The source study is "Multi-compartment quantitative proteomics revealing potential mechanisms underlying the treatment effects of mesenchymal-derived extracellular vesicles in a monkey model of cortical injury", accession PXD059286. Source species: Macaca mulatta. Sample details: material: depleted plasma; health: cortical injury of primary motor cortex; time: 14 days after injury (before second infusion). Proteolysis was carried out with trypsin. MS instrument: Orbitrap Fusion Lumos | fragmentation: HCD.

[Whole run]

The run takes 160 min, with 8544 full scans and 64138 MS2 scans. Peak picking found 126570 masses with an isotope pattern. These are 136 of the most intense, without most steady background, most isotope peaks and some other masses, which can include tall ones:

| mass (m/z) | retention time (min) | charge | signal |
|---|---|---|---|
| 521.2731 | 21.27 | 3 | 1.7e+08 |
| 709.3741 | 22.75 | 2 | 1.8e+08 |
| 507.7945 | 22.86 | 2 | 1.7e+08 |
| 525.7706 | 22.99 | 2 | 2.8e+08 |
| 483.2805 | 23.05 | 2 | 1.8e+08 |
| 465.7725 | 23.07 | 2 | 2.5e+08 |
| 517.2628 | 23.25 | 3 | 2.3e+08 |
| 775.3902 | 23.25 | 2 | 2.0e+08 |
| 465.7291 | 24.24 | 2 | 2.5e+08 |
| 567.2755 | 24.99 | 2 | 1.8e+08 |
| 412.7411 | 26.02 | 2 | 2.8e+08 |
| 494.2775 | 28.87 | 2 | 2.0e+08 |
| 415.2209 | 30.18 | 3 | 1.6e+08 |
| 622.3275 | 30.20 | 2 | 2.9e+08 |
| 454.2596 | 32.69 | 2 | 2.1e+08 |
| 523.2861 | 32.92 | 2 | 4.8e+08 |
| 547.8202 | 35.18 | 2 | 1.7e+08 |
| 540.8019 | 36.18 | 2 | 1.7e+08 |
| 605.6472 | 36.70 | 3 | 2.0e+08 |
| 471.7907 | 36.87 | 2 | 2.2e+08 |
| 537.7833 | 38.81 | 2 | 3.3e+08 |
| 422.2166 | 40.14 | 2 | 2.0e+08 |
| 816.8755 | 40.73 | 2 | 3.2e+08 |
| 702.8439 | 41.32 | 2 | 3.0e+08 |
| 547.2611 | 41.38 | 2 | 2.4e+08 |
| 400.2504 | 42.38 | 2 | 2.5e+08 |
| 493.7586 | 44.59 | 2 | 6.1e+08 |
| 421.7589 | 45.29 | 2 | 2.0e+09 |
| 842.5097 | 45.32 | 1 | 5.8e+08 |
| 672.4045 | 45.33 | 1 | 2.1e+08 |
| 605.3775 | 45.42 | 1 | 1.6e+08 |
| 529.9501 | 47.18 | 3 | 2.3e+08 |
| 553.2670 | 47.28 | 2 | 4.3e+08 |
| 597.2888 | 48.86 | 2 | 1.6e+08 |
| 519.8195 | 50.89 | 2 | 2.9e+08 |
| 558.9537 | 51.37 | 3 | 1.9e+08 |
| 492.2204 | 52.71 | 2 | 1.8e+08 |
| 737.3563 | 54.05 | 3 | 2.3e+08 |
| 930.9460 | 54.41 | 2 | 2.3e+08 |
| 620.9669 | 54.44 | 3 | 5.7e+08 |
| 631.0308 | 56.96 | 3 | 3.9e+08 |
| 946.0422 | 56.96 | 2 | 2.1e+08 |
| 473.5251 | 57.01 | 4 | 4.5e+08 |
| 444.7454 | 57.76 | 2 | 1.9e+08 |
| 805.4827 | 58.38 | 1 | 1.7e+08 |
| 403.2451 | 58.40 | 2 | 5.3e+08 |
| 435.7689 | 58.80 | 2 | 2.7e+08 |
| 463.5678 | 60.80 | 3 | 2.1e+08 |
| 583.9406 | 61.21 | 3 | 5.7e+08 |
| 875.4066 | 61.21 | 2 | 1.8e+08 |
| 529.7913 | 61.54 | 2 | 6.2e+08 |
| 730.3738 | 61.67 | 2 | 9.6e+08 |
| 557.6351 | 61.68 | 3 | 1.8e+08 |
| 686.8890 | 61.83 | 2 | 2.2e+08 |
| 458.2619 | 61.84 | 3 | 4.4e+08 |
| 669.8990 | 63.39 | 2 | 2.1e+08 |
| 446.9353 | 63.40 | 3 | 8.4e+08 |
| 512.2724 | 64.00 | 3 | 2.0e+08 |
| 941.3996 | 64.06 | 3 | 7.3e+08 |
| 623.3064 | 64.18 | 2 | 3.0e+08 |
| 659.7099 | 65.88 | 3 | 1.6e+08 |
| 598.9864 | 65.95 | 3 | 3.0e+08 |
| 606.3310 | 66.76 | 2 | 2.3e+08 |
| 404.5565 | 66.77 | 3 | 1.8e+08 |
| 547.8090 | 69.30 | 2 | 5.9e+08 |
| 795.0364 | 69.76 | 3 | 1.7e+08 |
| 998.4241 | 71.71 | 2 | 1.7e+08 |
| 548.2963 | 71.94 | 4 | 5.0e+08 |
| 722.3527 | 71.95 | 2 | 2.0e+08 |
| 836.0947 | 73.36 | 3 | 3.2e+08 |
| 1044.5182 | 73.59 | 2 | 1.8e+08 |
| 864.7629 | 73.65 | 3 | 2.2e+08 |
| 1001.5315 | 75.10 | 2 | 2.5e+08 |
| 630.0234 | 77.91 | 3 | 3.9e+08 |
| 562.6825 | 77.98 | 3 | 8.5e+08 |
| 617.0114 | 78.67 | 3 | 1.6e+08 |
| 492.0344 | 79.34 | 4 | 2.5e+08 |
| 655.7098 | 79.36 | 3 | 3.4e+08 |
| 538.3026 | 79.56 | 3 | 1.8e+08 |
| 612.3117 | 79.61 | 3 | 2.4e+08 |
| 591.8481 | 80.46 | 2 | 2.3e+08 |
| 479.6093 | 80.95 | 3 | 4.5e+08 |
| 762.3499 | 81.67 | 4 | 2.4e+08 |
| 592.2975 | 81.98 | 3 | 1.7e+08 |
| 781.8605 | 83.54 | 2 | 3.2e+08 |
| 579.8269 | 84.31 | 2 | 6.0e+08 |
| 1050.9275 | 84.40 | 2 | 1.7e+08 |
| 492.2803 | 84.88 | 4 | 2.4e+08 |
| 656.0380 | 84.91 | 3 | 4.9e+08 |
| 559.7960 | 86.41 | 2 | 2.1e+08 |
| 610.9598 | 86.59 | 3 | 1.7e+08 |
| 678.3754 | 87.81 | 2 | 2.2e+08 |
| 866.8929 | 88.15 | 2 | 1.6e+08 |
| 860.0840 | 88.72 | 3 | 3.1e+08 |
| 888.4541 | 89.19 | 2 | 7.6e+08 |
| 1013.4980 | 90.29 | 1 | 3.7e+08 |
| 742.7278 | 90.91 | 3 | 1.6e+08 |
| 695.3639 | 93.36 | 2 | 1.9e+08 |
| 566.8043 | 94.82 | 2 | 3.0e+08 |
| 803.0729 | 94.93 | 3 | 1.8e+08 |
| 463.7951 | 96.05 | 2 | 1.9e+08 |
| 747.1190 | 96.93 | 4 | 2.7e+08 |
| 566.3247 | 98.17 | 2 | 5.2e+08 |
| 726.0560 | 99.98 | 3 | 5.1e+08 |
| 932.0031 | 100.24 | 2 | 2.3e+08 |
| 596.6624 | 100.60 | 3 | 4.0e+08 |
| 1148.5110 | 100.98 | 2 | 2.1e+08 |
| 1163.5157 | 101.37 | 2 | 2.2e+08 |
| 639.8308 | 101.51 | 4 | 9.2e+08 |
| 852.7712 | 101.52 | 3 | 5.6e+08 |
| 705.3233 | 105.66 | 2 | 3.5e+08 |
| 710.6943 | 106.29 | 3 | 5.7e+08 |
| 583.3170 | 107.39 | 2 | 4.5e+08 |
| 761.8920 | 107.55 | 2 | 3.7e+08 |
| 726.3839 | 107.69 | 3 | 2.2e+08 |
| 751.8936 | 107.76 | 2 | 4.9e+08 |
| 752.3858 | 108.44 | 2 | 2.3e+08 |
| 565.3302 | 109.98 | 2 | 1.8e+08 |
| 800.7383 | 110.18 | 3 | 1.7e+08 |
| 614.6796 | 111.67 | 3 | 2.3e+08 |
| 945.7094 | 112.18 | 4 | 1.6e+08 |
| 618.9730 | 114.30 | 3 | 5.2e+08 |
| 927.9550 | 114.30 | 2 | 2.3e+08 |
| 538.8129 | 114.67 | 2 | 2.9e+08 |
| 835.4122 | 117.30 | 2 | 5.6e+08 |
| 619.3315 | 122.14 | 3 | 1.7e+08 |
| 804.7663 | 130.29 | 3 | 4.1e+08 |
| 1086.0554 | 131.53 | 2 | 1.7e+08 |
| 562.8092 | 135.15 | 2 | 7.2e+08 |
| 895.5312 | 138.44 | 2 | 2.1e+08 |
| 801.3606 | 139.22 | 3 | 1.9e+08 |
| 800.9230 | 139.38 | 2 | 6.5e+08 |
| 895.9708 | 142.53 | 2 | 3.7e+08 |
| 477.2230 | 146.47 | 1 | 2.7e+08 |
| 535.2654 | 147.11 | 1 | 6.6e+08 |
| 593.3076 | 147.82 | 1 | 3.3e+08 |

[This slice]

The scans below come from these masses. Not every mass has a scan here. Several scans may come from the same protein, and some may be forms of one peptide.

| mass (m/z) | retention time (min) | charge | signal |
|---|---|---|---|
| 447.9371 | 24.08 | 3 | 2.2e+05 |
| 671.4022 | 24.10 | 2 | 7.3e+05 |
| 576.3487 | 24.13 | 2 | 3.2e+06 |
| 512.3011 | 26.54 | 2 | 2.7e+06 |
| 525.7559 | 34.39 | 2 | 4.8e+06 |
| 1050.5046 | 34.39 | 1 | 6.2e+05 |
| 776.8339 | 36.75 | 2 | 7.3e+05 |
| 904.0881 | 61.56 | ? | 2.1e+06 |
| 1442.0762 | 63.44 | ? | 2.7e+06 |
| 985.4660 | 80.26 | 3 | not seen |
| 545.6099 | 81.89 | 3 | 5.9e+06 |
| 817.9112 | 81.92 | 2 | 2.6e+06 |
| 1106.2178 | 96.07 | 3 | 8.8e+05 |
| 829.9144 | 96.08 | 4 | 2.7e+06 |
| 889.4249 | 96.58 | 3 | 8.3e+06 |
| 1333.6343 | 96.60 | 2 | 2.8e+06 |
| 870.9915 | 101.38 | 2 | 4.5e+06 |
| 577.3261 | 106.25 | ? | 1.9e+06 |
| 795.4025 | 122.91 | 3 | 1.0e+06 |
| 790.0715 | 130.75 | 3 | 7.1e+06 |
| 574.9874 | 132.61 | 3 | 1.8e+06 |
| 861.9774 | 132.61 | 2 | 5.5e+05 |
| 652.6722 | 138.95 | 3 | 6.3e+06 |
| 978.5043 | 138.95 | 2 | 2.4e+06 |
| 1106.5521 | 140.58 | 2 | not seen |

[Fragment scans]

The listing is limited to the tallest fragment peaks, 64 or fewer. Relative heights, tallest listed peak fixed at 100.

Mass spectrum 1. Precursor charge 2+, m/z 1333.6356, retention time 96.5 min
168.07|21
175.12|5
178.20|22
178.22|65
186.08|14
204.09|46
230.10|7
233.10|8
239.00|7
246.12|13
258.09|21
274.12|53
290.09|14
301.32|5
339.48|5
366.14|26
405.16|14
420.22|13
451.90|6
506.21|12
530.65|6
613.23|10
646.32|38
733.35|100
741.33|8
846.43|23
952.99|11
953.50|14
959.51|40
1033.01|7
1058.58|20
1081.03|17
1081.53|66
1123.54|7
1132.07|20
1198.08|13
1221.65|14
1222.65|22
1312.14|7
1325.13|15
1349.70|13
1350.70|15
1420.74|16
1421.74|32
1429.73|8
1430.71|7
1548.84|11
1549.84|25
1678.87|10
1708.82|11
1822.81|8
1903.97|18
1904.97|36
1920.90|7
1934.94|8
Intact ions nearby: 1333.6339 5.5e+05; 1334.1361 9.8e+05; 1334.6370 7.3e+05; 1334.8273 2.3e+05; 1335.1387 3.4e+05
Peptide call: SWMTPC[Carbamidomethyl]PEEKAQYVLISPEASSR, probability 99%
Protein: Phosphatidylinositol-glycan-specific phospholipase D (GPLD1, F7H5Q6)
What each peak is: y7 733.35, b2 274.12, y9 959.51, y6 646.32, y17 isotope 1904.97, y8 846.43, int. PC[Carbamidomethyl] 258.09, y10 1058.58, y17 1903.97, y19++ 1081.03, y13 1420.74, y12 isotope 1350.70, prec-NH3++ 1325.13, b3 405.16, y11 1221.65, y4 420.22, a2 246.12, y12 1349.70, b4 506.21, y14 1548.84, int. PC[Carbamidomethyl]PEE 613.23, int. MT 233.10, int. PC[Carbamidomethyl]-CO 230.10, y1 175.12

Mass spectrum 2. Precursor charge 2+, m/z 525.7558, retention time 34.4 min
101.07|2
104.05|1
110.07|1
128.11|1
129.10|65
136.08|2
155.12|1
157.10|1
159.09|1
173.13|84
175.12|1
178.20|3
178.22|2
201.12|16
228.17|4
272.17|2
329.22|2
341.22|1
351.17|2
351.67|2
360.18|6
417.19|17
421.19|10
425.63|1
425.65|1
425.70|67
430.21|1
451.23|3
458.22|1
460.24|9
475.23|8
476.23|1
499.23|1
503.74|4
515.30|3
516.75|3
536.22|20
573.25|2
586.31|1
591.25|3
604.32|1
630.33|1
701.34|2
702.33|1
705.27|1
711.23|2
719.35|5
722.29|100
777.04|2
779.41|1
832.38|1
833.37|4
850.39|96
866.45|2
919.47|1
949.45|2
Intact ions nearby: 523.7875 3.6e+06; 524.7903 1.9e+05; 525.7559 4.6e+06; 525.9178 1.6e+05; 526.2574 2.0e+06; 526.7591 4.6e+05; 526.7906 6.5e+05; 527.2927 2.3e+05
Peptide call: TVKWDRDM, probability 99%
Protein: Beta-2-microglobulin (B2M, Q6V7J5)
What each peak is: y5 722.29, y6 850.39, a2 173.13, y6++ 425.70, y4 536.22, y6-NH3++ 417.19, b2 201.12, y3 421.19, y7++ 475.23, y6-NH3 833.37, int. VK 228.17, prec-H2O++ 516.75, b4 515.30, b7++ 451.23, y7 949.45, int. WDRD 573.25, b3 329.22, int. KWDR 586.31, y5-NH3 705.27, immonium M 104.05, y6-H2O 832.38, immonium W 159.09, b5 630.33, int. WDR 458.22, int. KWD 430.21

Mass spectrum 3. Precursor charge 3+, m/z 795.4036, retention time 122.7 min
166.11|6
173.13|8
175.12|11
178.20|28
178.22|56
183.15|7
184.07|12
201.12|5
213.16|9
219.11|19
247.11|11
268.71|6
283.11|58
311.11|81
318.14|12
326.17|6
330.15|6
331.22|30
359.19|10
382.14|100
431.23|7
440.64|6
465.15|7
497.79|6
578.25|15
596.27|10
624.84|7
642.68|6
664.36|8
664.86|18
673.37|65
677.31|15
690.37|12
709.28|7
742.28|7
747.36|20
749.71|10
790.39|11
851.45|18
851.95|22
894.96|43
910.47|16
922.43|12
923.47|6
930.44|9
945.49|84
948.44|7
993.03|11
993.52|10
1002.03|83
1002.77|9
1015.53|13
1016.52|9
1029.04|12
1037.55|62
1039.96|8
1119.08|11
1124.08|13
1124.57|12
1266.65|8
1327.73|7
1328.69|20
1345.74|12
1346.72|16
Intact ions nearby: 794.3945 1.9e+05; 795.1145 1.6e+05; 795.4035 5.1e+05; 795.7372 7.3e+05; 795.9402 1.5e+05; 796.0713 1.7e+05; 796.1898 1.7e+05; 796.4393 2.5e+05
Peptide call: none found

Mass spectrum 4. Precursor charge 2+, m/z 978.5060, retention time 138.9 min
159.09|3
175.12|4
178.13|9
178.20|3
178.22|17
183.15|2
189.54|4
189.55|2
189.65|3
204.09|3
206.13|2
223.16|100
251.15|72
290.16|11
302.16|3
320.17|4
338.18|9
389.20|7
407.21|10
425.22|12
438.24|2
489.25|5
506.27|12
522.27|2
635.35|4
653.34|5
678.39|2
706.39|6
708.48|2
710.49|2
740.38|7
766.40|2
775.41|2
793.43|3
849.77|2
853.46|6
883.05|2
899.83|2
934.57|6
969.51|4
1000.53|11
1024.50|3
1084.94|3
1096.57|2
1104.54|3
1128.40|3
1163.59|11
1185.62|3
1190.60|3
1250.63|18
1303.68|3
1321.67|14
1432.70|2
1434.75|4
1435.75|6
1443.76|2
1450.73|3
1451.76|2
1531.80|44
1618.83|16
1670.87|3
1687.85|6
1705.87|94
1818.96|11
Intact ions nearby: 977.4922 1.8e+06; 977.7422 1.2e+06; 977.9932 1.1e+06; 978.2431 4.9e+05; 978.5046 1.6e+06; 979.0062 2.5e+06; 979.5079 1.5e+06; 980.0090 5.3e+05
Peptide call: HISSPLASYFLSFPYAR, probability 99%
Protein: Phosphatidylinositol-glycan-specific phospholipase D (GPLD1, F7H5Q6)
What each peak is: a2 223.16, y15 1705.87, b2 251.15, y13 1531.80, y10 1250.63, y14 1618.83, y11 1321.67, y4 506.27, b4 425.22, y8 1000.53, y16 1818.96, y9 1163.59, b4-H2O 407.21, b3 338.18, y6 740.38, y12 isotope 1435.75, y15-H2O 1687.85, y7 853.46, b7 706.39, y5 653.34, y4-NH3 489.25, y1 175.12, b3-H2O 320.17, b6 635.35, y12 1434.75, prec-H2O++ 969.51, b8 793.43, b12 1303.68, b13 1450.73, y13++ 766.40, b5 522.27, b8-H2O 775.41

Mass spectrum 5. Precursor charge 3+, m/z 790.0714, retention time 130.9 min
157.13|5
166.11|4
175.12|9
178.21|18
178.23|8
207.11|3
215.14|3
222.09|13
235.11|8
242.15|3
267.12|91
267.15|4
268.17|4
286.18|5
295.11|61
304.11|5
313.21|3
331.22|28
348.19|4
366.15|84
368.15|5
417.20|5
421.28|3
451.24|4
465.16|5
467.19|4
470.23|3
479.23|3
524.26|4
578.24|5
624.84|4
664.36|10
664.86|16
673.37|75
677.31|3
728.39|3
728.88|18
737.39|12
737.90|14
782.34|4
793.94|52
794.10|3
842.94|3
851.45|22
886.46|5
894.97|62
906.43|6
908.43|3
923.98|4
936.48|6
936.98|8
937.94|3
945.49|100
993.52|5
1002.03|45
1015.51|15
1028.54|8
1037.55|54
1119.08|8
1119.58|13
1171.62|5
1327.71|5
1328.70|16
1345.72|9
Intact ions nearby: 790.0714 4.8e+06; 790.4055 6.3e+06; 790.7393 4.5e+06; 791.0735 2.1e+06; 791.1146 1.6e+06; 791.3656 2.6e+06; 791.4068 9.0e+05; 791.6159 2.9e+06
Peptide call: no confident match

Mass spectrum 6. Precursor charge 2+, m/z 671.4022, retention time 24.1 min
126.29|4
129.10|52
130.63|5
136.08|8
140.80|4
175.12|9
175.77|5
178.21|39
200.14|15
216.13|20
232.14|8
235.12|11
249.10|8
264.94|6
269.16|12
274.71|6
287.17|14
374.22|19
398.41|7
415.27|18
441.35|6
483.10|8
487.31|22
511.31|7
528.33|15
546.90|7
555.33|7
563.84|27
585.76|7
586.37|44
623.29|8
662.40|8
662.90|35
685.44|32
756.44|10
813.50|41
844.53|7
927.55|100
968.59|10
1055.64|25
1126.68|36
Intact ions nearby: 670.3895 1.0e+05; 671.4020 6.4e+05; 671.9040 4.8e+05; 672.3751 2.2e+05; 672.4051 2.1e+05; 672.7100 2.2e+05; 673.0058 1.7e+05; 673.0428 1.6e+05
Peptide call: SKAKNQVVIAAGR, probability 99%
Protein: Phosphatidylinositol-glycan-specific phospholipase D (GPLD1, F7H5Q6)
What each peak is: y9 927.55, y6 586.37, y8 813.50, y11 1126.68, prec-NH3++ 662.90, y7 685.44, y11++ 563.84, y10 1055.64, y5 487.31, b2 216.13, y4 374.22, b4 415.27, y10++ 528.33, int. KA 200.14, b3 287.17, b3-H2O 269.16, b7 756.44, b9 968.59, y1 175.12, y2 232.14, prec-H2O++ 662.40, b5-H2O 511.31, y11-NH3++ 555.33

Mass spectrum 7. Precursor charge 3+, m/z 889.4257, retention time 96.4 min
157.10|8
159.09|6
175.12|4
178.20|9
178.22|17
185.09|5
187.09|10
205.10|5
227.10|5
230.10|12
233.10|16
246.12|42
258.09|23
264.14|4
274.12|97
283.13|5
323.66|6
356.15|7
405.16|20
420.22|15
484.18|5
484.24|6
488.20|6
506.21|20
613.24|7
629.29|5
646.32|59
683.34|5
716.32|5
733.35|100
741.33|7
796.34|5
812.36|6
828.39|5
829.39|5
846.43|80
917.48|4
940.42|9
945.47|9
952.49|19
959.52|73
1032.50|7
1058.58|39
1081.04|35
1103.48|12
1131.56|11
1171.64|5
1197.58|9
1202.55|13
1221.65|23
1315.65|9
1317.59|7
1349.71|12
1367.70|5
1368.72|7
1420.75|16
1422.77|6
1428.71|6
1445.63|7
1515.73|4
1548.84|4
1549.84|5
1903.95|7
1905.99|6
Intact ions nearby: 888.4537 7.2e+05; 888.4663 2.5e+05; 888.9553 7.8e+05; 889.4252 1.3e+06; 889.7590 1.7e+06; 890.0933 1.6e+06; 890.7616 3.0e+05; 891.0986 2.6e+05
Same neutral mass as scan 1, at another charge and at about the same time. The peaks in common include scan 1's y8, y9, y10, y11, y12, y13, y14 and y19++.
Peptide call: SWMTPC[Carbamidomethyl]PEEKAQYVLISPEASSR, probability 99%
Protein: Phosphatidylinositol-glycan-specific phospholipase D (GPLD1, F7H5Q6)
What each peak is: y7 733.35, b2 274.12, y8 846.43, y9 959.52, y6 646.32, a2 246.12, y10 1058.58, y19++ 1081.04, int. PC[Carbamidomethyl] 258.09, y11 1221.65, b3 405.16, b4 506.21, y17++ 952.49, int. MT 233.10, y13 1420.75, y4 420.22, y12 1349.71, int. PC[Carbamidomethyl]-CO 230.10, y20++ 1131.56, int. SP-CO 157.10, y18++ 1032.50, int. PEE 356.15, int. PC[Carbamidomethyl]PEEK 741.33, b12 1445.63, y6++ 323.66, int. PEEK 484.24, immonium W 159.09, b4-H2O 488.20, int. MT-CO 205.10, int. PE 227.10, y14 isotope 1549.84, int. PEEKAQ 683.34, y6-NH3 629.29, int. SP 185.09, y7-NH3 716.32, y1 175.12, y14 1548.84

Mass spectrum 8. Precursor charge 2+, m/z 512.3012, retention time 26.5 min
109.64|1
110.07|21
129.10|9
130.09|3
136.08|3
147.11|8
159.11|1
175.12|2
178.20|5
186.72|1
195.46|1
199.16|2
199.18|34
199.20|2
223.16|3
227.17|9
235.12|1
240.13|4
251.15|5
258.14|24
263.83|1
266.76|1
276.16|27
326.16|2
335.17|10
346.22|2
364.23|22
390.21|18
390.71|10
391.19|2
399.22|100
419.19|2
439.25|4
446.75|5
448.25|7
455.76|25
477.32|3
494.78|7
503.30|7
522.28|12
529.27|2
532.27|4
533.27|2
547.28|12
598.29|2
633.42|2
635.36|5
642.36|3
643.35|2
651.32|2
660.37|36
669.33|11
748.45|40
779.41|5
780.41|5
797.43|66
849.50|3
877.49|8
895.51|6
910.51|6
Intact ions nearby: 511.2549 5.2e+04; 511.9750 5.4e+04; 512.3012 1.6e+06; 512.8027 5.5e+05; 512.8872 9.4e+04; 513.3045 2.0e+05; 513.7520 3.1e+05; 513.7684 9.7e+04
Peptide call: LLHIRDEK, probability 99%
Protein: Phosphatidylinositol-glycan-specific phospholipase D (GPLD1, F7H5Q6)
What each peak is: y6++ 399.22, y6 797.43, b6 748.45, y5 660.37, a2 199.18, y2 276.16, y7++ 455.76, y2-H2O 258.14, b3 364.23, immonium H 110.07, y6-H2O++ 390.21, y4 547.28, int. HIRD 522.28, y6-NH3++ 390.71, y1-H2O 129.10, b2 227.17, y1 147.11, b7 877.49, prec-H2O++ 503.30, y7 910.51, int. LH 251.15, y7-H2O++ 446.75, y6-H2O 779.41, y6-NH3 780.41, b7++ 439.25, y1-NH3 130.09, a7 849.50, int. LH-CO 223.16, y5-H2O 642.36, b4 477.32, b5 633.42, y3 391.19, b3-H2O 346.22, y5-NH3 643.35, y4-H2O 529.27

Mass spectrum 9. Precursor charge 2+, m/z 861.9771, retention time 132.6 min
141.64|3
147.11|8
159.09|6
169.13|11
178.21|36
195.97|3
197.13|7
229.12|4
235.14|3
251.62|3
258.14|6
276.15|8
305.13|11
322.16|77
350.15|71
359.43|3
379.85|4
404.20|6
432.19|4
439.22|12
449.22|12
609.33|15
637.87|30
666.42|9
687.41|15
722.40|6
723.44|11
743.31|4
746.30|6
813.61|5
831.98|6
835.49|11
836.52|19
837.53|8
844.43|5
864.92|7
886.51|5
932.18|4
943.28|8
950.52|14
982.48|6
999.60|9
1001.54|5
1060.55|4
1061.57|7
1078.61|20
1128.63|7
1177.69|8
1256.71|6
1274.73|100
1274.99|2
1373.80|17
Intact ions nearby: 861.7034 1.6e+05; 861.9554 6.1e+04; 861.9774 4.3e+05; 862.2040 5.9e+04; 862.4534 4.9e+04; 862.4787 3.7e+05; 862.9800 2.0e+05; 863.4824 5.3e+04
Peptide call: WYVPVKDLLGIYEK, probability 99%
Protein: Phosphatidylinositol-glycan-specific phospholipase D (GPLD1, F7H5Q6)
What each peak is: y11 1274.73, a2 322.16, b2 350.15, y11++ 637.87, y9 1078.61, y12 1373.80, y12++ 687.41, y5 609.33, y8 950.52, y3 439.22, b3 449.22, int. VP-CO 169.13, y7 835.49, int. PVKDLL 666.42, y10 1177.69, y1 147.11, y2 276.15, int. VP 197.13, immonium W 159.09, y2-H2O 258.14, y6 722.40, b8 1001.54, int. DL 229.12

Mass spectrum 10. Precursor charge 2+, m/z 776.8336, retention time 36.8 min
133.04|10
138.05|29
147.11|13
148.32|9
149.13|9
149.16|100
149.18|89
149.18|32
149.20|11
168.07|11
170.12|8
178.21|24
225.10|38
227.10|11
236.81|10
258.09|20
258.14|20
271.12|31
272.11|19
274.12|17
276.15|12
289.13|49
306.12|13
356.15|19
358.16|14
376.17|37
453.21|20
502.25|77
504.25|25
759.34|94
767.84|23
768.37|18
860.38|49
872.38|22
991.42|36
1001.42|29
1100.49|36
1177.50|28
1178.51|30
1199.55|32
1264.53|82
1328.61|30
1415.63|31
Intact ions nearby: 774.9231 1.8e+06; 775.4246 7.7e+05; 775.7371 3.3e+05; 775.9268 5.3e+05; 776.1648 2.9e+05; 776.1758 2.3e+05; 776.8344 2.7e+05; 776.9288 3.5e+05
Peptide call: C[Carbamidomethyl]KSWMTPC[Carbamidomethyl]PEEK, probability 99%
Protein: Phosphatidylinositol-glycan-specific phospholipase D (GPLD1, F7H5Q6)
What each peak is: y6 759.34, y10 1264.53, y4 502.25, b2 289.13, y7 860.38, b3 376.17, y8 991.42, b2-H2O 271.12, y9 isotope 1178.51, y9 1177.50, y2-H2O 258.14, int. PC[Carbamidomethyl] 258.09, b2-NH3 272.11, int. SW 274.12, b3-H2O 358.16, y1 147.11, y2 276.15, int. PE 227.10, a1 133.04
Probably mixed in: HSEVVEYYC[Carbamidomethyl]NPR [z=2] - b2 225.10, b4 453.21, y6 872.38, y7 1001.42, y9 1199.55, y11 1415.63

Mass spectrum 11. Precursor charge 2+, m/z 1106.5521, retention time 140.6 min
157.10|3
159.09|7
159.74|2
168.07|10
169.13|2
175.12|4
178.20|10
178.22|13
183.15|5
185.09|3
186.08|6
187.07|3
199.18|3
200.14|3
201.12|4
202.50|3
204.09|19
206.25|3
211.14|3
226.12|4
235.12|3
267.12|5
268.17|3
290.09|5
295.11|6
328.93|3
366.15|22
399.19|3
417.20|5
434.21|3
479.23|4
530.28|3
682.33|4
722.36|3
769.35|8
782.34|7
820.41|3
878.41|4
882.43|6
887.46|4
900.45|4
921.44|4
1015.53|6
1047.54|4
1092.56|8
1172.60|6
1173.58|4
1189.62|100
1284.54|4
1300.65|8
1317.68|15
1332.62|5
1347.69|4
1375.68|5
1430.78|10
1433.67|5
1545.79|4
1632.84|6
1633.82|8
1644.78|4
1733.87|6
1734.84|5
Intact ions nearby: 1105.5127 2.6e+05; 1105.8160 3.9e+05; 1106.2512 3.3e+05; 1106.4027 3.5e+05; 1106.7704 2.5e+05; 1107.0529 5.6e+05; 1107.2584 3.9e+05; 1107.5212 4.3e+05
Peptide call: no reliable match

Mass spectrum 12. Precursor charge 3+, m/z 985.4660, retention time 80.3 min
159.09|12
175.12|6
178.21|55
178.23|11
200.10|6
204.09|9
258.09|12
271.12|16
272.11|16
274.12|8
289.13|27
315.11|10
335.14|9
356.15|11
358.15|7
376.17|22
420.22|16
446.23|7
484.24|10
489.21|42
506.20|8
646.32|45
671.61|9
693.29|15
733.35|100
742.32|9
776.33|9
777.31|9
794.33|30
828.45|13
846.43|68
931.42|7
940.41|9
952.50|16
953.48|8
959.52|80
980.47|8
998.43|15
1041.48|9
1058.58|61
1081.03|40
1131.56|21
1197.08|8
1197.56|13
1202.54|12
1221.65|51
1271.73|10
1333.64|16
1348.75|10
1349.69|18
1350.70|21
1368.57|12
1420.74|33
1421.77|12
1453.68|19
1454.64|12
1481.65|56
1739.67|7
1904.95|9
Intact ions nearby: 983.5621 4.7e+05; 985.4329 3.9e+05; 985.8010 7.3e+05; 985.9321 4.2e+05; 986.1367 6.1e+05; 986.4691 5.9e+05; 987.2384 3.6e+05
Relative to scan 1, this peptide measures about 288.12 Da heavier. The peaks in common include that scan's y7, y8, y9, y10, y11, y12, y13 and y19++. Shifted by that mass: scan 1's b3 to 693.29 (b5 here), b4 to 794.33 (b6 here).
Peptide call: C[Carbamidomethyl]KSWMTPC[Carbamidomethyl]PEEKAQYVLISPEASSR, probability 99%
Protein: Phosphatidylinositol-glycan-specific phospholipase D (GPLD1, F7H5Q6)
What each peak is: y7 733.35, y9 959.52, y8 846.43, y10 1058.58, y11 1221.65, y6 646.32, y19++ 1081.03, y13 1420.74, b6 794.33, b2 289.13, b3 376.17, y12 isotope 1350.70, y20++ 1131.56, y12 1349.69, y17++ 952.50, b2-NH3 272.11, y4 420.22, y23++ 1333.64, b2-H2O 271.12, b5 693.29, b16++ 998.43, int. PC[Carbamidomethyl] 258.09, immonium W 159.09, int. PEE 356.15, int. PEEK 484.24, b6-H2O 776.33, b6-NH3 777.31, int. SW 274.12, y21++ 1197.08, int. SWMT 506.20, b3-H2O 358.15, y1 175.12, int. AQ 200.10

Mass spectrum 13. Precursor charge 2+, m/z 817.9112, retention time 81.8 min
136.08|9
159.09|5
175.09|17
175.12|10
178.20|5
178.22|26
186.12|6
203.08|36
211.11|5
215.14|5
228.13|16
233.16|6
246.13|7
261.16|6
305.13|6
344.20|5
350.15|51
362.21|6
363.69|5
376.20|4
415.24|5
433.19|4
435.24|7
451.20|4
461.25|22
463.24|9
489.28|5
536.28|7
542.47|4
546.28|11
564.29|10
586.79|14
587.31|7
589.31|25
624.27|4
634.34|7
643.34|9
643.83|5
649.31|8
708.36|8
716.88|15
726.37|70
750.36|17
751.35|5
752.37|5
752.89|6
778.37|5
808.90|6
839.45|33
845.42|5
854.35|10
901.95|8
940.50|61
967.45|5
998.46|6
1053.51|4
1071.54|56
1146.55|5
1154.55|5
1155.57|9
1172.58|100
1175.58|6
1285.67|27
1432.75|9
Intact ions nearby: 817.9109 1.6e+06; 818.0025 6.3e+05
Peptide call: MAFLTMTLHQGGATR, probability 99%
Protein: Phosphatidylinositol-glycan-specific phospholipase D (GPLD1, F7H5Q6)
What each peak is: y11 1172.58, y7 726.37, y9 940.50, y10 1071.54, b3 350.15, b2 203.08, y8 839.45, y12 1285.67, y6 589.31, y5 461.25, a2 175.09, y13++ 716.88, y11++ 586.79, b5-H2O 546.28, y1 175.12, b5 564.29, y12++ 643.34, b4 463.24, y13 1432.75, y7-H2O 708.36, y10++ 536.28, a4 435.24, y12-H2O++ 634.34, prec-H2O++ 808.90, int. FLT 362.21, int. FL-CO 233.16, int. FL 261.16, int. FLT-H2O 344.20, int. LT 215.14, y7++ 363.69

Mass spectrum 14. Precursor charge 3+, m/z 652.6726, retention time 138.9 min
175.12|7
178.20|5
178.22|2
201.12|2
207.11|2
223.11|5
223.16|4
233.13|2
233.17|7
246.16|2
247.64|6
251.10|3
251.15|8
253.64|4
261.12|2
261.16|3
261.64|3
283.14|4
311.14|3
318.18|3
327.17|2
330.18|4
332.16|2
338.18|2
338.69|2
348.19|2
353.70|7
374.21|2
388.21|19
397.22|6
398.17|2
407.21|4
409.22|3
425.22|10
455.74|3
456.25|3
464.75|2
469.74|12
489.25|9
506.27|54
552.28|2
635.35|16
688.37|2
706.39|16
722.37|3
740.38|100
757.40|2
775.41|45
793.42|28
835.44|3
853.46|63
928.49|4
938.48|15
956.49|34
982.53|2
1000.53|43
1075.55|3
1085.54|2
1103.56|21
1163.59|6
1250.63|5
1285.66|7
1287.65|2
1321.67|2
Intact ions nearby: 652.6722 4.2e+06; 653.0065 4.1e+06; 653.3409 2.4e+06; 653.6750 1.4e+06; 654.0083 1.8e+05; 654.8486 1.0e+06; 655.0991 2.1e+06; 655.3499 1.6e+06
The same neutral mass as scan 4, in a different charge state and at about the same time. Recurring here: scan 4's y1, y4, y6, y7, y8, y9, y10 and y11.
Peptide call: HISSPLASYFLSFPYAR, probability 99%
Protein: Phosphatidylinositol-glycan-specific phospholipase D (GPLD1, F7H5Q6)
What each peak is: y6 740.38, y7 853.46, y4 506.27, b8-H2O 775.41, y8 1000.53, b9 956.49, b8 793.42, b10 1103.56, b8-H2O++ 388.21, b6 635.35, b7 706.39, b9-H2O 938.48, b9-H2O++ 469.74, b4 425.22, y4-NH3 489.25, b2 251.15, int. FL-CO 233.17, y1 175.12, b12-H2O 1285.66, b7++ 353.70, b8++ 397.22, y9 1163.59, int. SY-CO 223.11, y10 1250.63, int. FLS-H2O 330.18, b4-H2O 407.21, y4++ 253.64, a2 223.16, int. YF-CO 283.14, a9 928.49, y3 409.22, b5++ 261.64, int. FL 261.16, y7-H2O 835.44, b6++ 318.18, y6-H2O 722.37, a10 1075.55, int. SY 251.10, int. YF 311.14, int. FLS 348.19, b10++ 552.28, b10-H2O 1085.54, int. PY-CO 233.13, b7-H2O 688.37, y13-H2O++ 757.40, y2 246.16, int. SYF 398.17, y8-H2O 982.53, y11 1321.67, int. SFP 332.16, b3 338.18, y5++ 327.17, int. PY 261.12, int. IS 201.12

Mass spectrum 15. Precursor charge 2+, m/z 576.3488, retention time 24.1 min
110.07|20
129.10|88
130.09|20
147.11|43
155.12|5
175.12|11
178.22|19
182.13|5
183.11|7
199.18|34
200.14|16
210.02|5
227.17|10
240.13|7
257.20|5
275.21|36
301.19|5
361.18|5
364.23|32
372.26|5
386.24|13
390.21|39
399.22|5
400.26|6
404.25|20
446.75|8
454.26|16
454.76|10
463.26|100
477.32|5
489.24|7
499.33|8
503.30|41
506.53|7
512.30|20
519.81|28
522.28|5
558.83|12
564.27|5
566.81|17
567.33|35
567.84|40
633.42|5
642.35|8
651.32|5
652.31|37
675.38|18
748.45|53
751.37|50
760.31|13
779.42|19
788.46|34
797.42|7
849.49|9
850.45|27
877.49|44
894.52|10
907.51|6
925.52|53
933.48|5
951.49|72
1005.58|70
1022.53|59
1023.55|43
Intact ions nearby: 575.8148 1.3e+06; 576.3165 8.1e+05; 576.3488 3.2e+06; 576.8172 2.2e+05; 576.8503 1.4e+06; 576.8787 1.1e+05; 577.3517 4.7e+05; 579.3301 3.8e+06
Compared with scan 8, the neutral mass is about 128.10 Da heavier. Shared peaks include scan 8's b2, b3, b4, b5, b6, b7 and y1. Moved by the same mass, divided by the ion's charge: scan 8's b7++ to 503.30 (b8++ here), y2 to 404.25 (y3 here), y4 to 675.38 (y5 here), y5 to 788.46 (y6 here), y6 to 925.52 (y7 here).
Peptide call: LLHIRDEKK, probability 99%
Protein: Phosphatidylinositol-glycan-specific phospholipase D (GPLD1, F7H5Q6)
What each peak is: y7++ 463.26, y1-H2O 129.10, b8 1005.58, b6 748.45, y7 925.52, b7 877.49, y1 147.11, b8++ 503.30, prec-NH3++ 567.84, y2 275.21, y6 788.46, a2 199.18, b3 364.23, y8++ 519.81, immonium H 110.07, y3 404.25, y1-NH3 130.09, y5 675.38, y7-H2O++ 454.26, y3-H2O 386.24, y7-NH3++ 454.76, b2 227.17, a7 849.49, y7-H2O 907.51, int. HIRD 522.28, b4 477.32, y2-H2O 257.20, b5 633.42
Probably mixed in: KATVVYQGER [z=2] - y1 175.12, b2 200.14, b3 301.19, y3 361.18, b4 400.26, y4 489.24, b5 499.33, y5 652.31, y6 751.37, y7 850.45, y8 951.49, y9 1022.53

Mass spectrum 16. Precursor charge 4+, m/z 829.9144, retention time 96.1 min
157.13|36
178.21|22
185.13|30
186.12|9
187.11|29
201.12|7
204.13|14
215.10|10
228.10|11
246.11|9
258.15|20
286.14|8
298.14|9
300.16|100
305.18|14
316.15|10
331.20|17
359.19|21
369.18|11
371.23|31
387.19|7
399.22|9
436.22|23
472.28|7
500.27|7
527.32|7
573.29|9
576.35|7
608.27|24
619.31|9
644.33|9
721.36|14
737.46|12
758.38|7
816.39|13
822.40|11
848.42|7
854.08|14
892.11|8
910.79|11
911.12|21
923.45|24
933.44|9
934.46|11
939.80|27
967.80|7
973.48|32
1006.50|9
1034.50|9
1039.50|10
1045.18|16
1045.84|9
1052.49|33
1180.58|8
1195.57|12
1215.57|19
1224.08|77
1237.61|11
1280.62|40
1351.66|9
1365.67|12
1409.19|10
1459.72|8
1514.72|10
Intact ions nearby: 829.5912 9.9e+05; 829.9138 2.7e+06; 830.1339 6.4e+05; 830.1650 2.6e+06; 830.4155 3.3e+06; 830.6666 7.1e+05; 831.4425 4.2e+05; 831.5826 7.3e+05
Peptide call: IADVTSGLIGGEDGRVYVYNGKETTLGDMTGK, probability 99%
Protein: Phosphatidylinositol-glycan-specific phospholipase D (GPLD1, F7H5Q6)
What each peak is: b3 300.16, y23++ 1224.08, y24++ 1280.62, a2 157.13, y10 1052.49, y28+++ 973.48, a4 371.23, b2 185.13, y2-NH3 187.11, y27+++ 939.80, y9 923.45, y6 608.27, y4 436.22, y26+++ isotope 911.12, int. KET 359.19, int. KE 258.15, y23-NH3++ 1215.57, y7 721.36, y2 204.13, y24+++ 854.08, y3 305.18, y23+++ 816.39, y26++ 1365.67, y22++ 1195.57, y26+++ 910.79, y12 1237.61, y8 822.40, int. TSG-H2O 228.10, y27++ 1409.19, y14 1514.72, int. DVT 316.15, int. DV 215.10, b7 644.33, b4 399.22, y29+++ 1006.50, y2-H2O 186.12, int. DVT-H2O 298.14, y12++ 619.31, int. TSG 246.11, y13 1351.66, y28++ 1459.72, y11 1180.58, int. ADV 286.14, int. ADVT 387.19, int. VT 201.12, b5 500.27, a5 472.28

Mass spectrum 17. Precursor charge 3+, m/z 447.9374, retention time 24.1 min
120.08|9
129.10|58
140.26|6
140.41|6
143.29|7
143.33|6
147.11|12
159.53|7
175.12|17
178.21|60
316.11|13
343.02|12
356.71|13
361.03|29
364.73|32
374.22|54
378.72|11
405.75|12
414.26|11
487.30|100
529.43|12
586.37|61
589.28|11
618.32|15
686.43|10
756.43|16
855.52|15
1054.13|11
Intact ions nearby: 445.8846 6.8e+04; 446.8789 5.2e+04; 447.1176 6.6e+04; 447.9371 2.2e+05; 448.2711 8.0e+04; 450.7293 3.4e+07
The same neutral mass as scan 6, in a different charge state and at about the same time. Recurring here: that scan's b7, y1, y4, y5 and y6.
Peptide call: SKAKNQVVIAAGR, probability 90%
Protein: Phosphatidylinositol-glycan-specific phospholipase D (GPLD1, F7H5Q6)
What each peak is: y5 487.30, y6 586.37, y4 374.22, y1 175.12, b7 756.43, b8 855.52, b7++ 378.72

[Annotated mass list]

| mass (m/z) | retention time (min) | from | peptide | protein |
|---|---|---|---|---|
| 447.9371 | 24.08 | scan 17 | SKAKNQVVIAAGR | GPLD1 |
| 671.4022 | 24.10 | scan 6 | SKAKNQVVIAAGR | GPLD1 |
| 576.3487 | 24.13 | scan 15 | LLHIRDEKK | GPLD1 |
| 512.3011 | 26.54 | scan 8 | LLHIRDEK | GPLD1 |
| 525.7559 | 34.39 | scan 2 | TVKWDRDM | B2M |
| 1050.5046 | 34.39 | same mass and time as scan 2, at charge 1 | TVKWDRDM | B2M |
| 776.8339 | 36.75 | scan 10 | C[Carbamidomethyl]KSWMTPC[Carbamidomethyl]PEEK | GPLD1 |
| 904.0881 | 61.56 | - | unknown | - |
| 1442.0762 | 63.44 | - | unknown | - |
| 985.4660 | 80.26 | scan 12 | C[Carbamidomethyl]KSWMTPC[Carbamidomethyl]PEEKAQYVLISPEASSR | GPLD1 |
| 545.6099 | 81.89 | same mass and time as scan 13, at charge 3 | MAFLTMTLHQGGATR | GPLD1 |
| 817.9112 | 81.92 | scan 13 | MAFLTMTLHQGGATR | GPLD1 |
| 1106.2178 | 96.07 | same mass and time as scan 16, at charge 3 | IADVTSGLIGGEDGRVYVYNGKETTLGDMTGK | GPLD1 |
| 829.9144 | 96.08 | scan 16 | IADVTSGLIGGEDGRVYVYNGKETTLGDMTGK | GPLD1 |
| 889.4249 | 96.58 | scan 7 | SWMTPC[Carbamidomethyl]PEEKAQYVLISPEASSR | GPLD1 |
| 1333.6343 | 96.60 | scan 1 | SWMTPC[Carbamidomethyl]PEEKAQYVLISPEASSR | GPLD1 |
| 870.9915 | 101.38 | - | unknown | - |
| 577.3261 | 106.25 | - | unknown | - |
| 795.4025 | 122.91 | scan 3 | unknown | - |
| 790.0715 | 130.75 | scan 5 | unknown | - |
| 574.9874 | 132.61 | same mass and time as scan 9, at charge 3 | WYVPVKDLLGIYEK | GPLD1 |
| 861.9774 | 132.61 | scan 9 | WYVPVKDLLGIYEK | GPLD1 |
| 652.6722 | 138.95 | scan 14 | HISSPLASYFLSFPYAR | GPLD1 |
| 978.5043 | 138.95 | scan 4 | HISSPLASYFLSFPYAR | GPLD1 |
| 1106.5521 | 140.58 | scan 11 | unknown | - |

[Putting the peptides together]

- Scans 1, 4, 6, 7, 8, 9, 10, 12, 13, 14, 15, 16 and 17: 10 peptides of Phosphatidylinositol-glycan-specific phospholipase D (GPLD1, F7H5Q6). These scans cover residues 189-202, 371-387, 618-626, 686-700, 750-806 and 816-828 of its 847 residues.